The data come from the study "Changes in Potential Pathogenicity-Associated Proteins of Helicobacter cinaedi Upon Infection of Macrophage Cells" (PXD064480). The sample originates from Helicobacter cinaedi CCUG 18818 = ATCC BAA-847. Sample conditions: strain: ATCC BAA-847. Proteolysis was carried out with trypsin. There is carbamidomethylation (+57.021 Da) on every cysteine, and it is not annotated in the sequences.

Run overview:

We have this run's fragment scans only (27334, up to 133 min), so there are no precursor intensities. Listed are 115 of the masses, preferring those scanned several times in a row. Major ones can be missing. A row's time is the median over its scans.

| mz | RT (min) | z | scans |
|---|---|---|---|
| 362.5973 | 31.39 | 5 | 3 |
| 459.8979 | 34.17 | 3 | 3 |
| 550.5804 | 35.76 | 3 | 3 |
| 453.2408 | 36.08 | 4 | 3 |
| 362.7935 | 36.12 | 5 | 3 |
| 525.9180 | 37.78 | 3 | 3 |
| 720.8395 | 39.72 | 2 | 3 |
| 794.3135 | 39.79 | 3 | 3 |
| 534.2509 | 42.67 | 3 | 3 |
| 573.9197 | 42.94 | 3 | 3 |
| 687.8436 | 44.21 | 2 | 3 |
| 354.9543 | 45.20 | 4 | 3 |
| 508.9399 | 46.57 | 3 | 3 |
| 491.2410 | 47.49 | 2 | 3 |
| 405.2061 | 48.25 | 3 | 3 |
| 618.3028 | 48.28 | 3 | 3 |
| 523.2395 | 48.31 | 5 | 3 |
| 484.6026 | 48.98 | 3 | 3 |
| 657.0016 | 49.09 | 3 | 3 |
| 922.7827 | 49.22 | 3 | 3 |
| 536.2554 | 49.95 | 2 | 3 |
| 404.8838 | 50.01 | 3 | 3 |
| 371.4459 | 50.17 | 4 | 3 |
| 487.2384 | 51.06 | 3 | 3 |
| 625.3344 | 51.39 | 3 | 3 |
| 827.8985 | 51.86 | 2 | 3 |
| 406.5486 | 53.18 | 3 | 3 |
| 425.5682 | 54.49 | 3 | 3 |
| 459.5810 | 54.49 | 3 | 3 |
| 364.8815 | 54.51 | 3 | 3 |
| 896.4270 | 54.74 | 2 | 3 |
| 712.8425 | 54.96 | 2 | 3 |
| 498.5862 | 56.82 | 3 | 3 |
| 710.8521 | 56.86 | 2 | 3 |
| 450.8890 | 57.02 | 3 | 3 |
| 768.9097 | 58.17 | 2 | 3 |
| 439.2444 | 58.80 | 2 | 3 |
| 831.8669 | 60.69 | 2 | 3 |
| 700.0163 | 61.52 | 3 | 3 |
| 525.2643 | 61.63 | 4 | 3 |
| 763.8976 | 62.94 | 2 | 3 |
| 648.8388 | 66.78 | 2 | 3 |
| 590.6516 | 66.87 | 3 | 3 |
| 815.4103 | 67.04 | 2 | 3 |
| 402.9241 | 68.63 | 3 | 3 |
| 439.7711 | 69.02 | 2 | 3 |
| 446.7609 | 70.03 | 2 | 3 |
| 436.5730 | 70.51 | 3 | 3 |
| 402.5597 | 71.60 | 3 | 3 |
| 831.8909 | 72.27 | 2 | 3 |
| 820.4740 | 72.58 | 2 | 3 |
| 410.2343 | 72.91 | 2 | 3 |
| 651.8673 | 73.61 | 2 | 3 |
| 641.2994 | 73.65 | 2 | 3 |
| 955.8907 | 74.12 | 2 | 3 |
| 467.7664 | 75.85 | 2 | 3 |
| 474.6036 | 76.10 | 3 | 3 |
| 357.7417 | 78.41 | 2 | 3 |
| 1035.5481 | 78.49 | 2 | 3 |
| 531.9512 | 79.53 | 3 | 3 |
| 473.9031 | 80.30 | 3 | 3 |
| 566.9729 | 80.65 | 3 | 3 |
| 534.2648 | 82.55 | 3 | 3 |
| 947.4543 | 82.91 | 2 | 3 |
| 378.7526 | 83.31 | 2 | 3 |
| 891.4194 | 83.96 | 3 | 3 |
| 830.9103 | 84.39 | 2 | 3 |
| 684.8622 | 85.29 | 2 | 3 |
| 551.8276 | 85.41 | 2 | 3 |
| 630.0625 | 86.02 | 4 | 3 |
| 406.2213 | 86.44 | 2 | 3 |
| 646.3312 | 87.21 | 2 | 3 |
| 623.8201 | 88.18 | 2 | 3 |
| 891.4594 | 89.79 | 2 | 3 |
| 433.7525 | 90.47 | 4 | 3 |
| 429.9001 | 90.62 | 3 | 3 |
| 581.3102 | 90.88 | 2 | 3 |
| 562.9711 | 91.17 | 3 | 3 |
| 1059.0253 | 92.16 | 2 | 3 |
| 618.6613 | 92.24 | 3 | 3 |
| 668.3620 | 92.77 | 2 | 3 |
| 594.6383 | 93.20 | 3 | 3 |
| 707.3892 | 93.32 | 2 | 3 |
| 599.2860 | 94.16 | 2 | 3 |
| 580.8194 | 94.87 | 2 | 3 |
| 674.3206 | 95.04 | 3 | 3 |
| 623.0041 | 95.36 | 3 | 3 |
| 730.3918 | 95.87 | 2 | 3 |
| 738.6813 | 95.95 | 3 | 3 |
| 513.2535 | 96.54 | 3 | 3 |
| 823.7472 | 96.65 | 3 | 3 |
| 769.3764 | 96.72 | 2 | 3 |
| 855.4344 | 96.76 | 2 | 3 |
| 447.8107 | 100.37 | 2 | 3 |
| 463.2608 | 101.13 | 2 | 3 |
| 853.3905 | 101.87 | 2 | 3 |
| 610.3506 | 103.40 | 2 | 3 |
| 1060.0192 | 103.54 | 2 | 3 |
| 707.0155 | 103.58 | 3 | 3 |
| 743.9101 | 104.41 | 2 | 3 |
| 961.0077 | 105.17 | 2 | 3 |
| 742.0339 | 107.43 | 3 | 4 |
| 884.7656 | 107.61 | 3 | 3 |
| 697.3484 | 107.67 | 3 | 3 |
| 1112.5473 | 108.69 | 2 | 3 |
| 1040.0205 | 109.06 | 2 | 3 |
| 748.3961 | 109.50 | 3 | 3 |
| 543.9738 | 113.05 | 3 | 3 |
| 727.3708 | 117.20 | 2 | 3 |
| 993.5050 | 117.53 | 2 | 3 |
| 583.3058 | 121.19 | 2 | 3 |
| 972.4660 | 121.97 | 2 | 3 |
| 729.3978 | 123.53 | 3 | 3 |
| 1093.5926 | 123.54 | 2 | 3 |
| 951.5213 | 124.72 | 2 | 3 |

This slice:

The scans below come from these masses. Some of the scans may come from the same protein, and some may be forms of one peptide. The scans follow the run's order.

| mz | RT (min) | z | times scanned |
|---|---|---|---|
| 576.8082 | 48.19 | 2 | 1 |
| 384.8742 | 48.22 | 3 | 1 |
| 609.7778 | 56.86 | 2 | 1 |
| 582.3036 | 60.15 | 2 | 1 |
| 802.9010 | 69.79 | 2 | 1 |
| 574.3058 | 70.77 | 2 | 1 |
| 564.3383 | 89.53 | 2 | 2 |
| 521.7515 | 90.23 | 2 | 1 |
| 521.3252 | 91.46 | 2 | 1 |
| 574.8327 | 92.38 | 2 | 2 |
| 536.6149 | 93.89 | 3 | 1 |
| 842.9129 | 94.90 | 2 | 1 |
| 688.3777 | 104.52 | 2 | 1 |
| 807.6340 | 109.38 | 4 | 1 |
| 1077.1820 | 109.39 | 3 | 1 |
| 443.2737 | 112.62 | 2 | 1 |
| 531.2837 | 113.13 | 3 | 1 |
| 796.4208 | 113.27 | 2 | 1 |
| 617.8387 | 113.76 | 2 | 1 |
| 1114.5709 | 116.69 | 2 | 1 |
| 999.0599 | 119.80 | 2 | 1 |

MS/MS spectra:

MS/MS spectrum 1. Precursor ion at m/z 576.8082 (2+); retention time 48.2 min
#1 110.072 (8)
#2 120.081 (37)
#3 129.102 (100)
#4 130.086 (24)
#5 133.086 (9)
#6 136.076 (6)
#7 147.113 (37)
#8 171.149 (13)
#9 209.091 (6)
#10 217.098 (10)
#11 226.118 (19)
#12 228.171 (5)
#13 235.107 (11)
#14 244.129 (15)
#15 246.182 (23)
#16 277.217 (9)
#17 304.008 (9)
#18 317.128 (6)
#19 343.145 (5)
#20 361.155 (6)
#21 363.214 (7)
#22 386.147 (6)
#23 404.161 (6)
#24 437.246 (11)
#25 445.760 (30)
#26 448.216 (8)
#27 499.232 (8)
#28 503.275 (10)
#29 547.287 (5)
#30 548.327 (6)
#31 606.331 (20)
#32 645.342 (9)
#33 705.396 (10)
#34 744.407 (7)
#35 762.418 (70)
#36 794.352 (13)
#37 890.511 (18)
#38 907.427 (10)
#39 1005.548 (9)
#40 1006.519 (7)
First choice: FDKGVCSIVK (confident, 99%)
Source protein: Uridylate kinase (pyrH, A0AAI8QGE7)
Fragment assignments: immonium F 120.08, y1-18 129.10, y1-17 130.09, y1 147.11, y2-18 228.17, a2 235.11, int. DK 244.13, y2 246.18, int. GVC 317.13, int. CSI-18 343.15, int. CSI 361.16, int. GVCS 404.16, y8-17^2 437.25, y8^2 445.76, b4 448.22, y9^2 503.28, b5 547.29, y5 606.33, y6 705.40, y7-18 744.41, y7 762.42, b7 794.35, y8 890.51, b8 907.43, y9 1005.55

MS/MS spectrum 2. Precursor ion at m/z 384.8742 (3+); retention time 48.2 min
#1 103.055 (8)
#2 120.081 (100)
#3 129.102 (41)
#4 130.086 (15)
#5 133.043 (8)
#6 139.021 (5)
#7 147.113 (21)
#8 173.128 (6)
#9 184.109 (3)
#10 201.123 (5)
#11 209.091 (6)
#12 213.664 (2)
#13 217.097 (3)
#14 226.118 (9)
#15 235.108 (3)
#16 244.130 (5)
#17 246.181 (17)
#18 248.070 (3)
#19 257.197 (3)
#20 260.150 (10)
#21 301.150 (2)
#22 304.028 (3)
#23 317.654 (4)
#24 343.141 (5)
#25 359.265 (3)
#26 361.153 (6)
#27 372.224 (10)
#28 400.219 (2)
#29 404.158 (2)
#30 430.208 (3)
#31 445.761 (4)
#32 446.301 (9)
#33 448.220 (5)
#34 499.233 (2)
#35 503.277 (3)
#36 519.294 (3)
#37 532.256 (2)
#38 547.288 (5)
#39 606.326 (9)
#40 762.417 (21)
Same neutral mass as scan 1, at another charge and at about the same time. Shared peaks include that scan's b4, b5, y1, y2, y5, y7, y8^2 and y9^2.
First choice: FDKGVCSIVK (confident, 99%)
Source protein: Uridylate kinase (pyrH, A0AAI8QGE7)
Fragment assignments: immonium F 120.08, y1-18 129.10, y1-17 130.09, immonium C(cam) 133.04, y1 147.11, int. SI-28 173.13, int. SI 201.12, a2 235.11, int. DK 244.13, y2 246.18, int. CS 248.07, int. DKG 301.15, int. CSI-18 343.14, y3 359.27, int. CSI 361.15, int. DKGV 400.22, int. GVCS 404.16, b4-18 430.21, y8^2 445.76, y4 446.30, b4 448.22, y9^2 503.28, a5 519.29, b5 547.29, y5 606.33, y7 762.42

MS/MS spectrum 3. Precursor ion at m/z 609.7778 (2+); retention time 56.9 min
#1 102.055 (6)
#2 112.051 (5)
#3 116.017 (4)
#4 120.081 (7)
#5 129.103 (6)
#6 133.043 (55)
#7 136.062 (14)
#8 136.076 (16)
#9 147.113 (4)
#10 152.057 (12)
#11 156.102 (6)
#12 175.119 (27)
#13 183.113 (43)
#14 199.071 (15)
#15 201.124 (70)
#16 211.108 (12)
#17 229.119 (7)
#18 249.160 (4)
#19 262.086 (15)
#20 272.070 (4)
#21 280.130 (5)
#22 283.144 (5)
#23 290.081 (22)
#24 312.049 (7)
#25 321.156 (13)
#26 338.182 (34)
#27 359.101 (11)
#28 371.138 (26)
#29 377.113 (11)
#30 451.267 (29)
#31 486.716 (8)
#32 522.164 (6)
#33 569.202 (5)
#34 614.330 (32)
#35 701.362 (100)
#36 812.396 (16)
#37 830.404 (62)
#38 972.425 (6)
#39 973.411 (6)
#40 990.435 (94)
First choice: EVCESYIYR (confident, 99%)
Source protein: Uridylate kinase (pyrH, A0AAI8QGE7)
Fragment assignments: a1 102.06, immonium C(cam) 133.04, immonium Y 136.08, y1 175.12, a2 201.12, b2-18 211.11, b2 229.12, int. CE-28 262.09, int. CE-18 272.07, int. CE 290.08, y2-17 321.16, y2 338.18, int. CES-18 359.10, b3-18 371.14, int. CES 377.11, y3 451.27, y7-18^2 486.72, y4 614.33, y5 701.36, y6-18 812.40, y6 830.40, y7-18 972.43, y7-17 973.41, y7 990.44

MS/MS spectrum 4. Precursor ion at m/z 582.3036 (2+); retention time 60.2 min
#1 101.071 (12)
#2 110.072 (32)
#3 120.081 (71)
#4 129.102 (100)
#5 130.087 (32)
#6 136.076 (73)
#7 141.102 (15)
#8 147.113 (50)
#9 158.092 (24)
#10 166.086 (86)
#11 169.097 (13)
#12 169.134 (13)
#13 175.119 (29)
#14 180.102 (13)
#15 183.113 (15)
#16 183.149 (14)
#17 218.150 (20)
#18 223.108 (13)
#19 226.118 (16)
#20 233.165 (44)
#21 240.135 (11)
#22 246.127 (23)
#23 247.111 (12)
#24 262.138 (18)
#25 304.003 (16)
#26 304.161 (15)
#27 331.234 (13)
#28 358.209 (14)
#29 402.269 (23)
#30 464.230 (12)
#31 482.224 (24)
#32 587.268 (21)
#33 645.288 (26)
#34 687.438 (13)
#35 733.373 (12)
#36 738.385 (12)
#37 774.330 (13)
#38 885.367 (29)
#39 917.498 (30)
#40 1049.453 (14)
First choice: VM(+15.99)DDTAIALAK (confident, 99%)
Source protein: Uridylate kinase (pyrH, A0AAI8QGE7)
Fragment assignments: y1-18 129.10, y1-17 130.09, y1 147.11, b2-64 183.11, y2 218.15, b2 247.11, y3 331.23, y4 402.27, y7 687.44, y9 917.50
Probably co-isolated: IFQEYGYDK (2+), giving y2 262.14, y4 482.22, y5 645.29, y6 774.33, y8 1049.45

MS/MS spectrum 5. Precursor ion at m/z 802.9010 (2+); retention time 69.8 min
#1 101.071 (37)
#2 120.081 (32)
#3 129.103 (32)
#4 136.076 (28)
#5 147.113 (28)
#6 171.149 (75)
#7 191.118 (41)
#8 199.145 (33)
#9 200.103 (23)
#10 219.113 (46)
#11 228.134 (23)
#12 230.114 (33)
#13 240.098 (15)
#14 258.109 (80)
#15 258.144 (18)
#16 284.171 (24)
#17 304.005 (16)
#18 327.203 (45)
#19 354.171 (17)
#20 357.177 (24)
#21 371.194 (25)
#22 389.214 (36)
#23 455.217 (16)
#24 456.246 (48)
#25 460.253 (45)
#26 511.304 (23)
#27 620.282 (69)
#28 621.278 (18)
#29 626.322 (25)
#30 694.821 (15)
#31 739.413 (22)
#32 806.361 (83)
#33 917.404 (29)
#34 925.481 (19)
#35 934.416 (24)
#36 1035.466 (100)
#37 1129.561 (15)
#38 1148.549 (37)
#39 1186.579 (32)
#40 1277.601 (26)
First choice: VVQEITQWCANQK via the M+1 peak (confident, 99%)
Source protein: Isoprenyl transferase (HCBAA847_0112, A0AAI8MLY1)
Fragment assignments: immonium Q 101.07, y1-18 129.10, y1 147.11, a2 171.15, b2 199.15, int. VQ 228.13, int. TQ 230.11, int. QE-18 240.10, int. QE 258.11, y2-17 258.14, b3 327.20, int. VQE 357.18, int. QEI 371.19, y3 389.21, b4 456.25, y4 460.25, y5 620.28, y11-17^2 694.82, y6 806.36, y7 934.42, y8 1035.47, y9 1148.55, y10 1277.60

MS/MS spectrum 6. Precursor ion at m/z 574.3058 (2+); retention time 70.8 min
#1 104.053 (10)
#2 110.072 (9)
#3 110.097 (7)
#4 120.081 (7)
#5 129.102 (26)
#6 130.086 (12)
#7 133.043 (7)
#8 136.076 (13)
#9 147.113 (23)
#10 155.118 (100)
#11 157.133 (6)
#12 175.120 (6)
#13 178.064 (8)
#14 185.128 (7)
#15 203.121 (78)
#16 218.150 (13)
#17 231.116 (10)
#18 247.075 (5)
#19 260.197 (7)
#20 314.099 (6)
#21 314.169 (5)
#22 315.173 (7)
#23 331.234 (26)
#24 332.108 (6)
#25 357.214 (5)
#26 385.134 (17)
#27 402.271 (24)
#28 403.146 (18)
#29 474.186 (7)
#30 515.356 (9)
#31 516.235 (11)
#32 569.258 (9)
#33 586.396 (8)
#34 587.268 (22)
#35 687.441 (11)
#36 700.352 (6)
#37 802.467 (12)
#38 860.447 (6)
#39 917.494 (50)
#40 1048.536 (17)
Compared with scan 4, the neutral mass is about 16.00 Da lighter. The peaks in common include that scan's y1, y2, y3, y4, y7 and y9. Shifted by that mass: that scan's b2 to 231.12.
First choice: VMDDTAIALAK (confident, 99%)
Source protein: Uridylate kinase (pyrH, A0AAI8QGE7)
Fragment assignments: immonium M 104.05, y1-18 129.10, y1-17 130.09, y1 147.11, int. AI-28 157.13, int. AI 185.13, a2 203.12, y2 218.15, b2 231.12, int. MD 247.08, int. DDT-18 314.10, y3 331.23, int. DDT 332.11, int. TAIA 357.21, y4 402.27, int. DDTA 403.15, y5 515.36, y6 586.40, y7 687.44, y8 802.47, y9 917.49, y10 1048.54

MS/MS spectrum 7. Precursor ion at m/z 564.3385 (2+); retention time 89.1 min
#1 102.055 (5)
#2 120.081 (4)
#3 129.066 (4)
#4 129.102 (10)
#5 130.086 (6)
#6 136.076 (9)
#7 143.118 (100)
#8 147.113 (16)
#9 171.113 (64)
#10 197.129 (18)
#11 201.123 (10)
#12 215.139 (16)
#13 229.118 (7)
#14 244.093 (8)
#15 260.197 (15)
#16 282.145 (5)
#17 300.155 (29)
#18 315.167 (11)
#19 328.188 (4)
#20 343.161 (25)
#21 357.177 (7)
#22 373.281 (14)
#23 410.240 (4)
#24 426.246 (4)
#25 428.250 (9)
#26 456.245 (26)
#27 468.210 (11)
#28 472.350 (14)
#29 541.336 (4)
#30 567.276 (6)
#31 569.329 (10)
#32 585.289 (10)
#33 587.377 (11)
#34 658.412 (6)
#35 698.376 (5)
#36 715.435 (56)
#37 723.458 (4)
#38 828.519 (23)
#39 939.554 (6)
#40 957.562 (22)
First choice: AVEIGADVIIK (confident, 99%)
Source protein: Uridylate kinase (pyrH, A0AAI8QGE7)
Fragment assignments: immonium E 102.06, int. GA 129.07, y1-18 129.10, y1-17 130.09, a2 143.12, y1 147.11, b2 171.11, int. VE-28 201.12, int. VE 229.12, int. GAD 244.09, y2 260.20, b3-18 282.15, b3 300.16, int. DVI 328.19, int. GADV 343.16, int. IGAD 357.18, y3 373.28, y4 472.35, y5 587.38, y6 658.41, y7 715.44, y8 828.52, y9-18 939.55, y9 957.56

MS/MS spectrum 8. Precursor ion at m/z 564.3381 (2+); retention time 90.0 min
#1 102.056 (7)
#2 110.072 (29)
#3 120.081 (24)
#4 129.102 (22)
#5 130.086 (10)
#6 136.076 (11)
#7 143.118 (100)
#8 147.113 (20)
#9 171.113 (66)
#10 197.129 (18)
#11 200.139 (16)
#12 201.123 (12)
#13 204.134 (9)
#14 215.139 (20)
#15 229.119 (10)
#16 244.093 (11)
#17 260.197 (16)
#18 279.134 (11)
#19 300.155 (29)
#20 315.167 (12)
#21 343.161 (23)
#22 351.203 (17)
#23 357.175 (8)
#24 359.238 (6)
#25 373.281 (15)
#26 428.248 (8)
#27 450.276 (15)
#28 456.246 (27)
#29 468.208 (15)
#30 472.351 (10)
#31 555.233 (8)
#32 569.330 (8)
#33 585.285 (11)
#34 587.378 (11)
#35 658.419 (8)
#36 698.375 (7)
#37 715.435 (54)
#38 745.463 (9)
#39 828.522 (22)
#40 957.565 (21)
Same precursor as scan 7. Recurring here: that scan's y2, y3, y4, y5, y6, y7, y8 and y9.
First choice: AVEIGADVIIK (confident, 99%)
Source protein: Uridylate kinase (pyrH, A0AAI8QGE7)
Fragment assignments: immonium E 102.06, y1-18 129.10, y1-17 130.09, a2 143.12, y1 147.11, b2 171.11, int. VE-28 201.12, int. VE 229.12, int. GAD 244.09, y2 260.20, b3 300.16, int. GADV 343.16, int. IGAD 357.18, y3 373.28, y4 472.35, y5 587.38, y6 658.42, y7 715.44, y8 828.52, y9 957.57

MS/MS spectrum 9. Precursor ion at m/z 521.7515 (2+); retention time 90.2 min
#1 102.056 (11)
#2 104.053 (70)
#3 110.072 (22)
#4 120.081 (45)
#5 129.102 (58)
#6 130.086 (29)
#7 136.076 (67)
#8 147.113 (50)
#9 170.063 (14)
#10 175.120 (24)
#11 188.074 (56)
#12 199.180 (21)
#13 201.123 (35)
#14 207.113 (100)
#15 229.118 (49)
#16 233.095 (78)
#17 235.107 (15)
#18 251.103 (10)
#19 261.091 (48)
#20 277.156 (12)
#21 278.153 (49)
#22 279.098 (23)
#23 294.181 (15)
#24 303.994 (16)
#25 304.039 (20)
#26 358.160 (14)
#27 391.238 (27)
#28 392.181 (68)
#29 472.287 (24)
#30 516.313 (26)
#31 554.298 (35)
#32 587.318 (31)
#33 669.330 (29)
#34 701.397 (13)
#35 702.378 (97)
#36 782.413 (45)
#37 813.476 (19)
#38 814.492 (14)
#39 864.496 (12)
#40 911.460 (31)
First choice: MEIDYLMK (confident, 99%)
Source protein: Isoprenyl transferase (HCBAA847_0112, A0AAI8MLY1)
Fragment assignments: immonium E 102.06, immonium M 104.05, y1-18 129.10, y1-17 130.09, immonium Y 136.08, y1 147.11, a2 233.10, b2 261.09, y2 278.15, int. EID 358.16, y3 391.24, int. IDY 392.18, y4 554.30, y5 669.33, y6 782.41, y7 911.46

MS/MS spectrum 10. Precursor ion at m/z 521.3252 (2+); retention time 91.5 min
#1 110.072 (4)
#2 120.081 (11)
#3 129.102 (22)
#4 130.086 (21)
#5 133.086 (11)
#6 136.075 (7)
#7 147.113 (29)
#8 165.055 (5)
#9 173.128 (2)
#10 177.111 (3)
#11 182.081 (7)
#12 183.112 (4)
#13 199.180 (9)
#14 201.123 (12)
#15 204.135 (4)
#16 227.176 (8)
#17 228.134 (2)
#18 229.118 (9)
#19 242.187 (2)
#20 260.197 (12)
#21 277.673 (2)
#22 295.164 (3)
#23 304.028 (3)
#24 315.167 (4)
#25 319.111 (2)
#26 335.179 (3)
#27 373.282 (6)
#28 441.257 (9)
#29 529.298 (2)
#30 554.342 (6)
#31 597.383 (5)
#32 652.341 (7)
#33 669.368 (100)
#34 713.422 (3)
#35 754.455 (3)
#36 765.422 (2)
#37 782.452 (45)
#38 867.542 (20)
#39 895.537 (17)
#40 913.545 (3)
First choice: RGNLLDLLK (confident, 99%)
Source protein: Uridylate kinase (pyrH, A0AAI8QGE7)
Fragment assignments: y1-18 129.10, y1-17 130.09, y1 147.11, int. LL-28 199.18, int. LD-28 201.12, int. LL 227.18, int. NL 228.13, int. LD 229.12, y2-18 242.19, y2 260.20, b5^2 277.67, y3 373.28, b4 441.26, b5 554.34, b6-17 652.34, b6 669.37, a7 754.46, b7-17 765.42, b7 782.45, a8 867.54, b8 895.54

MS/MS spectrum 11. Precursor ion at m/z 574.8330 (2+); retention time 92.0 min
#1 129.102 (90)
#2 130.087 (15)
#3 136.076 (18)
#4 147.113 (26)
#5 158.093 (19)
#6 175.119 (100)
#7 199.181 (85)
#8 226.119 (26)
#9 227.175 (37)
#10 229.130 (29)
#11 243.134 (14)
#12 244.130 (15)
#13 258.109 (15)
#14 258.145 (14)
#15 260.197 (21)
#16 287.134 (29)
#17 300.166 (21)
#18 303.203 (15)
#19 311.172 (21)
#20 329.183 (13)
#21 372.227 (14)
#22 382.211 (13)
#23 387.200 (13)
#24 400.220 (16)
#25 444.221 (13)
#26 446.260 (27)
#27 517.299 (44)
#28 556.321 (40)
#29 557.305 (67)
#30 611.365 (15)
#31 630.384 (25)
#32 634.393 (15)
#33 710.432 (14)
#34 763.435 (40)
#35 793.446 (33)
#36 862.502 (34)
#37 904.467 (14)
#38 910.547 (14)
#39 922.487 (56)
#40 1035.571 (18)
First choice: ILEYIAGEIK (confident, 99%)
Source protein: Uridylate kinase (pyrH, A0AAI8QGE7)
Fragment assignments: y1-18 129.10, y1-17 130.09, immonium Y 136.08, y1 147.11, a2 199.18, b2 227.18, int. AGE 258.11, y2 260.20, y4 446.26, y5 517.30, y6 630.38, y7 793.45, y8 922.49, y9 1035.57

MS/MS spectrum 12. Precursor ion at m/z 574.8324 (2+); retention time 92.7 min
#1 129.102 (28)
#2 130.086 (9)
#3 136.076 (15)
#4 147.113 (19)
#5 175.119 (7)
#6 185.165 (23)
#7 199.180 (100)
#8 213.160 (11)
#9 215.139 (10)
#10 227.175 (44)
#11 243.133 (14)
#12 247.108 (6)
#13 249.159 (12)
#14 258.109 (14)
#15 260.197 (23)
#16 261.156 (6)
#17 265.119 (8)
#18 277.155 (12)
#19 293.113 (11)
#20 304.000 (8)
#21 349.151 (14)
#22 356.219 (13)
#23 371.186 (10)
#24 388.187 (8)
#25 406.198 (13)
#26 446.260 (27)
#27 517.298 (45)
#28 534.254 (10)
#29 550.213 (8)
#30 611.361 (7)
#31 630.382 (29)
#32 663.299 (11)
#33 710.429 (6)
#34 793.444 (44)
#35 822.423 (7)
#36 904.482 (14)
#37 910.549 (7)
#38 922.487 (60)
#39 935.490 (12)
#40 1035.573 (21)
Same precursor as scan 11. The peaks in common include scan 11's y1, y2, y4, y5, y6, y7, y8 and y9.
First choice: ILEYIAGEIK (confident, 99%)
Source protein: Uridylate kinase (pyrH, A0AAI8QGE7)
Fragment assignments: y1-18 129.10, y1-17 130.09, immonium Y 136.08, y1 147.11, a2 199.18, int. LE-28 215.14, b2 227.18, int. LE 243.13, int. YI-28 249.16, int. AGE 258.11, y2 260.20, int. EY-28 265.12, int. YI 277.16, int. EY 293.11, b3 356.22, int. LEY-18 388.19, int. LEY 406.20, y4 446.26, y5 517.30, y6 630.38, y7 793.44, y8-18 904.48, y8 922.49, y9 1035.57

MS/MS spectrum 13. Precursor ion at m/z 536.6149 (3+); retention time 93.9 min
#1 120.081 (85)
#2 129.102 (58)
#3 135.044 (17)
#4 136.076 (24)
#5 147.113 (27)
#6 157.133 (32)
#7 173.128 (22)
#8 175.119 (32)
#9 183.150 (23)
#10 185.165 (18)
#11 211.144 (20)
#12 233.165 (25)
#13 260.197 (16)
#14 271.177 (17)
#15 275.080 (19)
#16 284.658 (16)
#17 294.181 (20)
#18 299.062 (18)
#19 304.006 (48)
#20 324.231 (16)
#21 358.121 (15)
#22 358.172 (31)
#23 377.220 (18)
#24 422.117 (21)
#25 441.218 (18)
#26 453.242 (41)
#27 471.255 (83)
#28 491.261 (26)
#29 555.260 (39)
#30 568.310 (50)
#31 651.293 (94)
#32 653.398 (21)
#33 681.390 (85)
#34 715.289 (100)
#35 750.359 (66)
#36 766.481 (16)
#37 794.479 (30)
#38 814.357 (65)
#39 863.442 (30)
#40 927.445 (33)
First choice: DNKLPILVCNM(+15.99)FK (confident, 99%)
Source protein: Uridylate kinase (pyrH, A0AAI8QGE7)
Fragment assignments: immonium F 120.08, y1-18 129.10, y1 147.11, int. LP-28 183.15, int. LP 211.14, int. CN 275.08, b5^2 284.66, y2 294.18, int. LPI 324.23, b3 358.17, y3-64 377.22, int. CNM(+15.99) 422.12, y3 441.22, b4-18 453.24, b4 471.26, y4-64 491.26, y4 555.26, b5 568.31, y5-64 651.29, a6 653.40, b6 681.39, y5 715.29, y6-64 750.36, a7 766.48, b7 794.48, y6 814.36, y7-64 863.44, y7 927.45

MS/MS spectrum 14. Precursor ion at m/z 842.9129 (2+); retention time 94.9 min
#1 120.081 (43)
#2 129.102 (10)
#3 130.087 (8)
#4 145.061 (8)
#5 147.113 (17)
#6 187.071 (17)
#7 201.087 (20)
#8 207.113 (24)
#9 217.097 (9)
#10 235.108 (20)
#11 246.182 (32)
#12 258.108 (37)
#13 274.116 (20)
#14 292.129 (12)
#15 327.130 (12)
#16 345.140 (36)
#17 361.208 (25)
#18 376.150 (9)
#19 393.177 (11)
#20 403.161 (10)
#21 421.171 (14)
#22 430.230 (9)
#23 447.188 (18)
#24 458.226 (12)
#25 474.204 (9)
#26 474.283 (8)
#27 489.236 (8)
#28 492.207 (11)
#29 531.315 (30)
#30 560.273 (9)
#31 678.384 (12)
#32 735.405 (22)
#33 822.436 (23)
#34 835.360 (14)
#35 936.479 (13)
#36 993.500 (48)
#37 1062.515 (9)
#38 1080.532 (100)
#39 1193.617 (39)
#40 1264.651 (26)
First choice: FSGEALSGNSGFGIDVK (confident, 99%)
Source protein: Uridylate kinase (pyrH, A0AAI8QGE7)
Fragment assignments: immonium F 120.08, y1-18 129.10, y1-17 130.09, int. SG 145.06, y1 147.11, int. GE 187.07, int. EA 201.09, a2 207.11, b2-18 217.10, b2 235.11, y2 246.18, int. GEA 258.11, b3-18 274.12, b3 292.13, int. SGEA 345.14, y3 361.21, a4 393.18, b4-18 403.16, b4 421.17, b5 492.21, y5 531.32, y6 678.38, y7 735.41, y8 822.44, y9 936.48, y10 993.50, y11-18 1062.52, y11 1080.53, y12 1193.62, y13 1264.65

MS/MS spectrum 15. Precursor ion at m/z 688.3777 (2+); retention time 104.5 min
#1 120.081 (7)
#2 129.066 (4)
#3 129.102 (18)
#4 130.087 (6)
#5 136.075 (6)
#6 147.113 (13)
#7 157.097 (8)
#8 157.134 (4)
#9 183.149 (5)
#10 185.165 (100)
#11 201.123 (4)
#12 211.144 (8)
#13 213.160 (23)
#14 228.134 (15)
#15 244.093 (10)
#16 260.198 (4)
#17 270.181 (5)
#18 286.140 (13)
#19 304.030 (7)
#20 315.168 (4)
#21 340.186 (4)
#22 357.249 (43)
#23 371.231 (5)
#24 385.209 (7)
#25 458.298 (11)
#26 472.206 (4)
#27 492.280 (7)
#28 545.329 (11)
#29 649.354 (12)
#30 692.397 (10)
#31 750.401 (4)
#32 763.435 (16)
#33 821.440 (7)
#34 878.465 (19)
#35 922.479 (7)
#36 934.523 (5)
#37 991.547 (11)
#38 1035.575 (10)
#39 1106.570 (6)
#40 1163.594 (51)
First choice: VIGDIDAFSTPLK (confident, 99%)
Source protein: Isoprenyl transferase (HCBAA847_0112, A0AAI8MLY1)
Fragment assignments: immonium F 120.08, y1-18 129.10, y1-17 130.09, y1 147.11, int. PL-28 183.15, a2 185.17, int. PL 211.14, b2 213.16, y2 260.20, b3 270.18, int. IGD 286.14, y3 357.25, b4 385.21, y4 458.30, y5 545.33, y6 692.40, y7 763.44, y8 878.47, y9 991.55, y10 1106.57, y11 1163.59

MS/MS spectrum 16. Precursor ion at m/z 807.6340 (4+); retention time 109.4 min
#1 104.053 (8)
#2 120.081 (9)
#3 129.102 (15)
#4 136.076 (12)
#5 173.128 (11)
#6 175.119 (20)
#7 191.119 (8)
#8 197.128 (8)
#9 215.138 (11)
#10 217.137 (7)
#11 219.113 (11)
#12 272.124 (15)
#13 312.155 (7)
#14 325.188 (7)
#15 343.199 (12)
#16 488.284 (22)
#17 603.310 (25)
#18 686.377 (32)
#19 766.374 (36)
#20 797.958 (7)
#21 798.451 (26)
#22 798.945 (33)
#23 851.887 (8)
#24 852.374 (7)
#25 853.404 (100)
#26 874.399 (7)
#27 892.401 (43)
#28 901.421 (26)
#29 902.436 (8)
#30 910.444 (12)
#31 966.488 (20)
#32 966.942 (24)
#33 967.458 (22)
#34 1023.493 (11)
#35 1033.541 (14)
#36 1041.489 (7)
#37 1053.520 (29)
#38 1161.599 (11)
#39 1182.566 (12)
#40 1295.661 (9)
First choice: VDGVYDKDPHKFDDAVMLESISYDEALR (fairly confident, 90%)
Source protein: Uridylate kinase (pyrH, A0AAI8QGE7)
Fragment assignments: immonium M 104.05, immonium F 120.08, immonium Y 136.08, y1 175.12, b3 272.12, y4 488.28, y5 603.31, y6 766.37, b15^2 851.89, y7 853.40, b8-18 874.40, b8 892.40, b16^2 901.42, y8 966.49, b17^2 966.94, b18^2 1023.49, y9 1053.52, y10 1182.57, y11 1295.66

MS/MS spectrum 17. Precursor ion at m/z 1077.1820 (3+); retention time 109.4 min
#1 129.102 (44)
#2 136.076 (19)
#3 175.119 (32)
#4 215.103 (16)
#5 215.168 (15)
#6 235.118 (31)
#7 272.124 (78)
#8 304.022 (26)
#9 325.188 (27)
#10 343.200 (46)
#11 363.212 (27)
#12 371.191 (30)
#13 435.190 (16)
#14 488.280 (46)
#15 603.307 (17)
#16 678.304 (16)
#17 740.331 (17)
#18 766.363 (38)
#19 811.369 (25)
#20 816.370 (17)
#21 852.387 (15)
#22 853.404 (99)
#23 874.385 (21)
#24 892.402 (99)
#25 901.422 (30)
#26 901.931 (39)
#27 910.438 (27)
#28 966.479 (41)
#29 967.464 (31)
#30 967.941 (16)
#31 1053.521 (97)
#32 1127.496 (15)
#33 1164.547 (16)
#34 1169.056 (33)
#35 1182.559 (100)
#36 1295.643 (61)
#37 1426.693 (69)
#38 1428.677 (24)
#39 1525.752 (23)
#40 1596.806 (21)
First choice: VDGVYDKDPHKFDDAVMLESISYDEALR via the M+2 peak (confident, 99%)
Source protein: Uridylate kinase (pyrH, A0AAI8QGE7)
Fragment assignments: immonium Y 136.08, y1 175.12, b2 215.10, int. PH 235.12, b3 272.12, a4 343.20, int. PHK 363.21, b4 371.19, int. DGVY 435.19, y4 488.28, y5 603.31, int. PHKFDD 740.33, y6 766.36, b14^2 816.37, y7 853.40, b8-18 874.39, b8 892.40, b16^2 901.42, b16^2+i 901.93, y8 966.48, y9 1053.52, y10-18 1164.55, y10 1182.56, y11 1295.64, y12 1426.69, y13 1525.75, y14 1596.81

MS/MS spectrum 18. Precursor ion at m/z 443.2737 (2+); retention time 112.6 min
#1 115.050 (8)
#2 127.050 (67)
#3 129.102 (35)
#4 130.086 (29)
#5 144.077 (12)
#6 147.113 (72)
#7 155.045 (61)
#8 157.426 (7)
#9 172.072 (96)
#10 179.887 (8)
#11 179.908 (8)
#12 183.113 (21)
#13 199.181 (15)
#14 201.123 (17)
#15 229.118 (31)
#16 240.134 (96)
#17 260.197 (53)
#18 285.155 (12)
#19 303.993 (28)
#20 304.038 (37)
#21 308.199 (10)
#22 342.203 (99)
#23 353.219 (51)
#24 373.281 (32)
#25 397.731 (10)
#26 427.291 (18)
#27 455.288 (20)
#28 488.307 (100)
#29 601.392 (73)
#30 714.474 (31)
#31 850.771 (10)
Against scan 10, this peptide measures about 156.10 Da lighter. Recurring here: that scan's y1, y2 and y3. Moved by the same mass: scan 10's b4 to 285.16 (b3 here).
First choice: GNLLDLLK (confident, 99%)
Source protein: Uridylate kinase (pyrH, A0AAI8QGE7)
Fragment assignments: y1-18 129.10, y1-17 130.09, a2 144.08, y1 147.11, b2-17 155.05, b2 172.07, int. LD-28 201.12, int. LD 229.12, y2 260.20, b3 285.16, int. LLD 342.20, y3 373.28, int. LLDL 455.29, y4 488.31, y5 601.39, y6 714.47

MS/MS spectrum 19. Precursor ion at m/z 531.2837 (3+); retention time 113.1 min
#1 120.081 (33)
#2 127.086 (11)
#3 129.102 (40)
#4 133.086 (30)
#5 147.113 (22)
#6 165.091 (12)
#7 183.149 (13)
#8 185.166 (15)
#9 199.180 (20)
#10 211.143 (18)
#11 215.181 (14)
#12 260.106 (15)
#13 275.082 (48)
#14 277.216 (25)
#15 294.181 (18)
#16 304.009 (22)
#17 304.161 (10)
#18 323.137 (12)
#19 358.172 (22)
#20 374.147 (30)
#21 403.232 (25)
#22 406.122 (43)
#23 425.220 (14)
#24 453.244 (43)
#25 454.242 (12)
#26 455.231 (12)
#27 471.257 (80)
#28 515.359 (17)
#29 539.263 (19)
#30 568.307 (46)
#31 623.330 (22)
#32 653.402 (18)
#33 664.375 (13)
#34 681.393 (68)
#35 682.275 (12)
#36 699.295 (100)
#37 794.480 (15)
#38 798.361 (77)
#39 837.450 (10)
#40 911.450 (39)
Compared with scan 13, the neutral mass is about 15.99 Da lighter. Shared peaks include that scan's b3, b4, b5, b6, b7, y1 and y2. Shifted by that mass: that scan's y3 to 425.22, y4 to 539.26, y5 to 699.30, y6 to 798.36, y7 to 911.45.
First choice: DNKLPILVCNMFK (confident, 99%)
Source protein: Uridylate kinase (pyrH, A0AAI8QGE7)
Fragment assignments: immonium F 120.08, y1-18 129.10, y1 147.11, int. LP-28 183.15, int. LP 211.14, int. VC 260.11, int. CN 275.08, y2 294.18, b3 358.17, int. VCN 374.15, int. CNM 406.12, y3 425.22, b4-18 453.24, b4 471.26, y4 539.26, b5 568.31, a6 653.40, b6-17 664.38, b6 681.39, y5-17 682.28, y5 699.30, b7 794.48, y6 798.36, y7 911.45

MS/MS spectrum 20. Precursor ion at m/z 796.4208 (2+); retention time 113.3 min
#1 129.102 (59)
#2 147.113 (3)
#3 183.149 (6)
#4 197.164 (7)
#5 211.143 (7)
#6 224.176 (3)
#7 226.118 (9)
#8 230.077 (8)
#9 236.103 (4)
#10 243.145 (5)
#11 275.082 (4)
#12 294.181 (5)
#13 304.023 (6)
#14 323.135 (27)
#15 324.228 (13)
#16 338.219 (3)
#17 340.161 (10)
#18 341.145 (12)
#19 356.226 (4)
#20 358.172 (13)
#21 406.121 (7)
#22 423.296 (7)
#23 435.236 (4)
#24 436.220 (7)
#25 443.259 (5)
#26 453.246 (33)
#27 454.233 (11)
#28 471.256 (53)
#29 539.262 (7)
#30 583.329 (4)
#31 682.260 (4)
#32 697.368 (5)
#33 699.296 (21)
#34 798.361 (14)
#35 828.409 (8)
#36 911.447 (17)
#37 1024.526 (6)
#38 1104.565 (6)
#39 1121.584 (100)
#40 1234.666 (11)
The same neutral mass as scan 19, at another charge and at about the same time. The peaks in common include scan 19's b3, b4, y1, y2, y4, y5, y6 and y7.
First choice: DNKLPILVCNMFK (confident, 99%)
Source protein: Uridylate kinase (pyrH, A0AAI8QGE7)
Fragment assignments: y1-18 129.10, y1 147.11, int. LP-28 183.15, int. LP 211.14, b2 230.08, int. NK 243.15, int. CN 275.08, y2 294.18, int. LPI 324.23, b3-18 340.16, b3-17 341.15, int. NKL 356.23, b3 358.17, int. CNM 406.12, int. PILV 423.30, a4 443.26, b4-18 453.25, b4-17 454.23, b4 471.26, y4 539.26, int. PILVC 583.33, int. PILVCN 697.37, y5 699.30, y6 798.36, y7 911.45, y8 1024.53, y9-17 1104.57, y9 1121.58, y10 1234.67

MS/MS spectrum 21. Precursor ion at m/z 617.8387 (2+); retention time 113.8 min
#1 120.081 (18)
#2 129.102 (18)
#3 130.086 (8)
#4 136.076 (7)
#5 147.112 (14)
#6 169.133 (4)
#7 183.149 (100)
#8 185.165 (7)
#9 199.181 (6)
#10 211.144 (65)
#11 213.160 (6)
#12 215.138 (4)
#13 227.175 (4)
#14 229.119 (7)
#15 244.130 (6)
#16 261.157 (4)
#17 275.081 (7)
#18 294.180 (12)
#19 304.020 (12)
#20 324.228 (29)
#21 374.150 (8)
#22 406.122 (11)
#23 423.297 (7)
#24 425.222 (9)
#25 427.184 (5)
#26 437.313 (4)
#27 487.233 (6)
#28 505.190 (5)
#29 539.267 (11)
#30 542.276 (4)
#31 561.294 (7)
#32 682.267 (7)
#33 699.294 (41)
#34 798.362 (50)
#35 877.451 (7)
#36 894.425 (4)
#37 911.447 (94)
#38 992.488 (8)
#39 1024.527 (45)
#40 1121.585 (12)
Against scan 20, the neutral mass is about 357.16 Da lighter. The peaks in common include that scan's y1, y2, y4, y5, y6, y7, y8 and y9.
First choice: LPILVCNMFK (confident, 99%)
Source protein: Uridylate kinase (pyrH, A0AAI8QGE7)
Fragment assignments: immonium F 120.08, y1-18 129.10, y1-17 130.09, y1 147.11, a2 183.15, int. LV-28 185.17, int. IL-28 199.18, b2 211.14, int. LV 213.16, int. IL 227.18, int. CN 275.08, y2 294.18, b3 324.23, int. VCN 374.15, int. CNM 406.12, int. PILV 423.30, y3 425.22, b4 437.31, int. LVCN 487.23, int. VCNM 505.19, y4 539.27, y9^2 561.29, y5-17 682.27, y5 699.29, y6 798.36, y7-17 894.43, y7 911.45, y8 1024.53, y9 1121.59

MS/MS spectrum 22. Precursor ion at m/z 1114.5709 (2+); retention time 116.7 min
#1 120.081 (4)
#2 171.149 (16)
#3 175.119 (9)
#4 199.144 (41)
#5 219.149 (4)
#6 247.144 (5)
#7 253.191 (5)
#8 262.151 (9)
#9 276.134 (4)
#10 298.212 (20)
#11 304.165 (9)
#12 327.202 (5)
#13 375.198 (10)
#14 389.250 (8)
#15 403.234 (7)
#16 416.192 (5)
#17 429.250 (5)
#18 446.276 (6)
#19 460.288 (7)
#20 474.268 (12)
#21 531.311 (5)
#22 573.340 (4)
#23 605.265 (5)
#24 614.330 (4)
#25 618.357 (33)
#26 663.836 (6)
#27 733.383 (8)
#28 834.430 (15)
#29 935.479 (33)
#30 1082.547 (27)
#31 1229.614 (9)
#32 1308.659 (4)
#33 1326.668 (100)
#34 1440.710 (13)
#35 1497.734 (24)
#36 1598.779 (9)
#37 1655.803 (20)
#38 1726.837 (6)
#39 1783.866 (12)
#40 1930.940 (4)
First choice: VVVFGAGTGNPFFTTDSAATLR (confident, 99%)
Source protein: Uridylate kinase (pyrH, A0AAI8QGE7)
Fragment assignments: immonium F 120.08, a2 171.15, y1 175.12, b2 199.14, int. VF-28 219.15, int. VF 247.14, int. FGA 276.13, b3 298.21, int. VFG 304.17, y3 389.25, int. VVFG 403.23, int. GNPF 416.19, y4 460.29, b6 573.34, y6 618.36, y12^2 663.84, y7 733.38, y8 834.43, y9 935.48, y10 1082.55, y11 1229.61, y12-18 1308.66, y12 1326.67, y13 1440.71, y14 1497.73, y15 1598.78, y16 1655.80, y17 1726.84, y18 1783.87, y19 1930.94

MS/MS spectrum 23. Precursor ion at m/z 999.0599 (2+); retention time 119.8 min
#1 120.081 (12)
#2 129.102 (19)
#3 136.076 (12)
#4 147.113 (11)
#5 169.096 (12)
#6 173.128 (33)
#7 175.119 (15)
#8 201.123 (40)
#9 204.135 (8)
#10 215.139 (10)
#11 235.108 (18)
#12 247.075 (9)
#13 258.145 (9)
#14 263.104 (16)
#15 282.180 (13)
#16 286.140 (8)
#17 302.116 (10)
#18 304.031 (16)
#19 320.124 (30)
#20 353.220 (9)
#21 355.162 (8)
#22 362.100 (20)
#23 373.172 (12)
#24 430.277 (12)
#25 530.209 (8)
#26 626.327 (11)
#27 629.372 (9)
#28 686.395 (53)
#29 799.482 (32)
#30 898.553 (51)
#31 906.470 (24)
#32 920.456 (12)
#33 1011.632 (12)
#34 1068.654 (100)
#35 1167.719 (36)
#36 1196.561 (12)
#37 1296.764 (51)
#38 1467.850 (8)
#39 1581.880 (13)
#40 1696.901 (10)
First choice: SLVDN(+0.98)GIEVGIVIGGGNIIR via the M+1 peak (fairly confident, 90%)
Source protein: Uridylate kinase (pyrH, A0AAI8QGE7)
Fragment assignments: a2 173.13, y1 175.12, b2 201.12, b3-18 282.18, int. N(+0.98)GI 286.14, y6 629.37, y7 686.40, y8 799.48, y9 898.55, y10 1011.63, y11 1068.65, y12 1167.72, y13 1296.76, y16 1581.88

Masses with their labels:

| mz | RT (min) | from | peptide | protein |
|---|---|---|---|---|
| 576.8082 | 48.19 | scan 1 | FDKGVCSIVK | pyrH |
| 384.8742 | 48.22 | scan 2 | FDKGVCSIVK | pyrH |
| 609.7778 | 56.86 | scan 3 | EVCESYIYR | pyrH |
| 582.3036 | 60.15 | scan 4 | VM(+15.99)DDTAIALAK | pyrH |
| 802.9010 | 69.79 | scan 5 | VVQEITQWCANQK via the M+1 peak | Isoprenyl transferase (A0AAI8MLY1) |
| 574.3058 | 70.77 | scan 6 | VMDDTAIALAK | pyrH |
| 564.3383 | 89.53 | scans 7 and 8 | AVEIGADVIIK | pyrH |
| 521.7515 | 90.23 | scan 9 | MEIDYLMK | Isoprenyl transferase (A0AAI8MLY1) |
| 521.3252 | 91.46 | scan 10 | RGNLLDLLK | pyrH |
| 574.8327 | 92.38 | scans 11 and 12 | ILEYIAGEIK | pyrH |
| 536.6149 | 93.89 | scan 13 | DNKLPILVCNM(+15.99)FK | pyrH |
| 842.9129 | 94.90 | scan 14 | FSGEALSGNSGFGIDVK | pyrH |
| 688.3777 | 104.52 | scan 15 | VIGDIDAFSTPLK | Isoprenyl transferase (A0AAI8MLY1) |
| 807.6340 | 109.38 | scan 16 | VDGVYDKDPHKFDDAVMLESISYDEALR | pyrH |
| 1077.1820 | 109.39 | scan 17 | VDGVYDKDPHKFDDAVMLESISYDEALR via the M+2 peak | pyrH |
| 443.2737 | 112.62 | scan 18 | GNLLDLLK | pyrH |
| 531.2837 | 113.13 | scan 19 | DNKLPILVCNMFK | pyrH |
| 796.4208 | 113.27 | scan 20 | DNKLPILVCNMFK | pyrH |
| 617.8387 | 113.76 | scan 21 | LPILVCNMFK | pyrH |
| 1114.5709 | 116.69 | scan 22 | VVVFGAGTGNPFFTTDSAATLR | pyrH |
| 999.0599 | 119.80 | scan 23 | SLVDN(+0.98)GIEVGIVIGGGNIIR via the M+1 peak | pyrH |

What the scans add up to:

- Scans 1, 2, 3, 4, 6, 7, 8, 10, 11, 12, 13, 14, 16, 17, 18, 19, 20, 21, 22 and 23: 13 peptides of Uridylate kinase (pyrH, A0AAI8QGE7). These scans cover residues 10-56, 107-115, 126-158, 162-189 and 194-236 of its 240 residues.
- Scans 5, 9 and 15: 3 peptides of Isoprenyl transferase (HCBAA847_0112, A0AAI8MLY1). These scans cover residues 39-51, 70-77 and 99-111 of its 237 residues.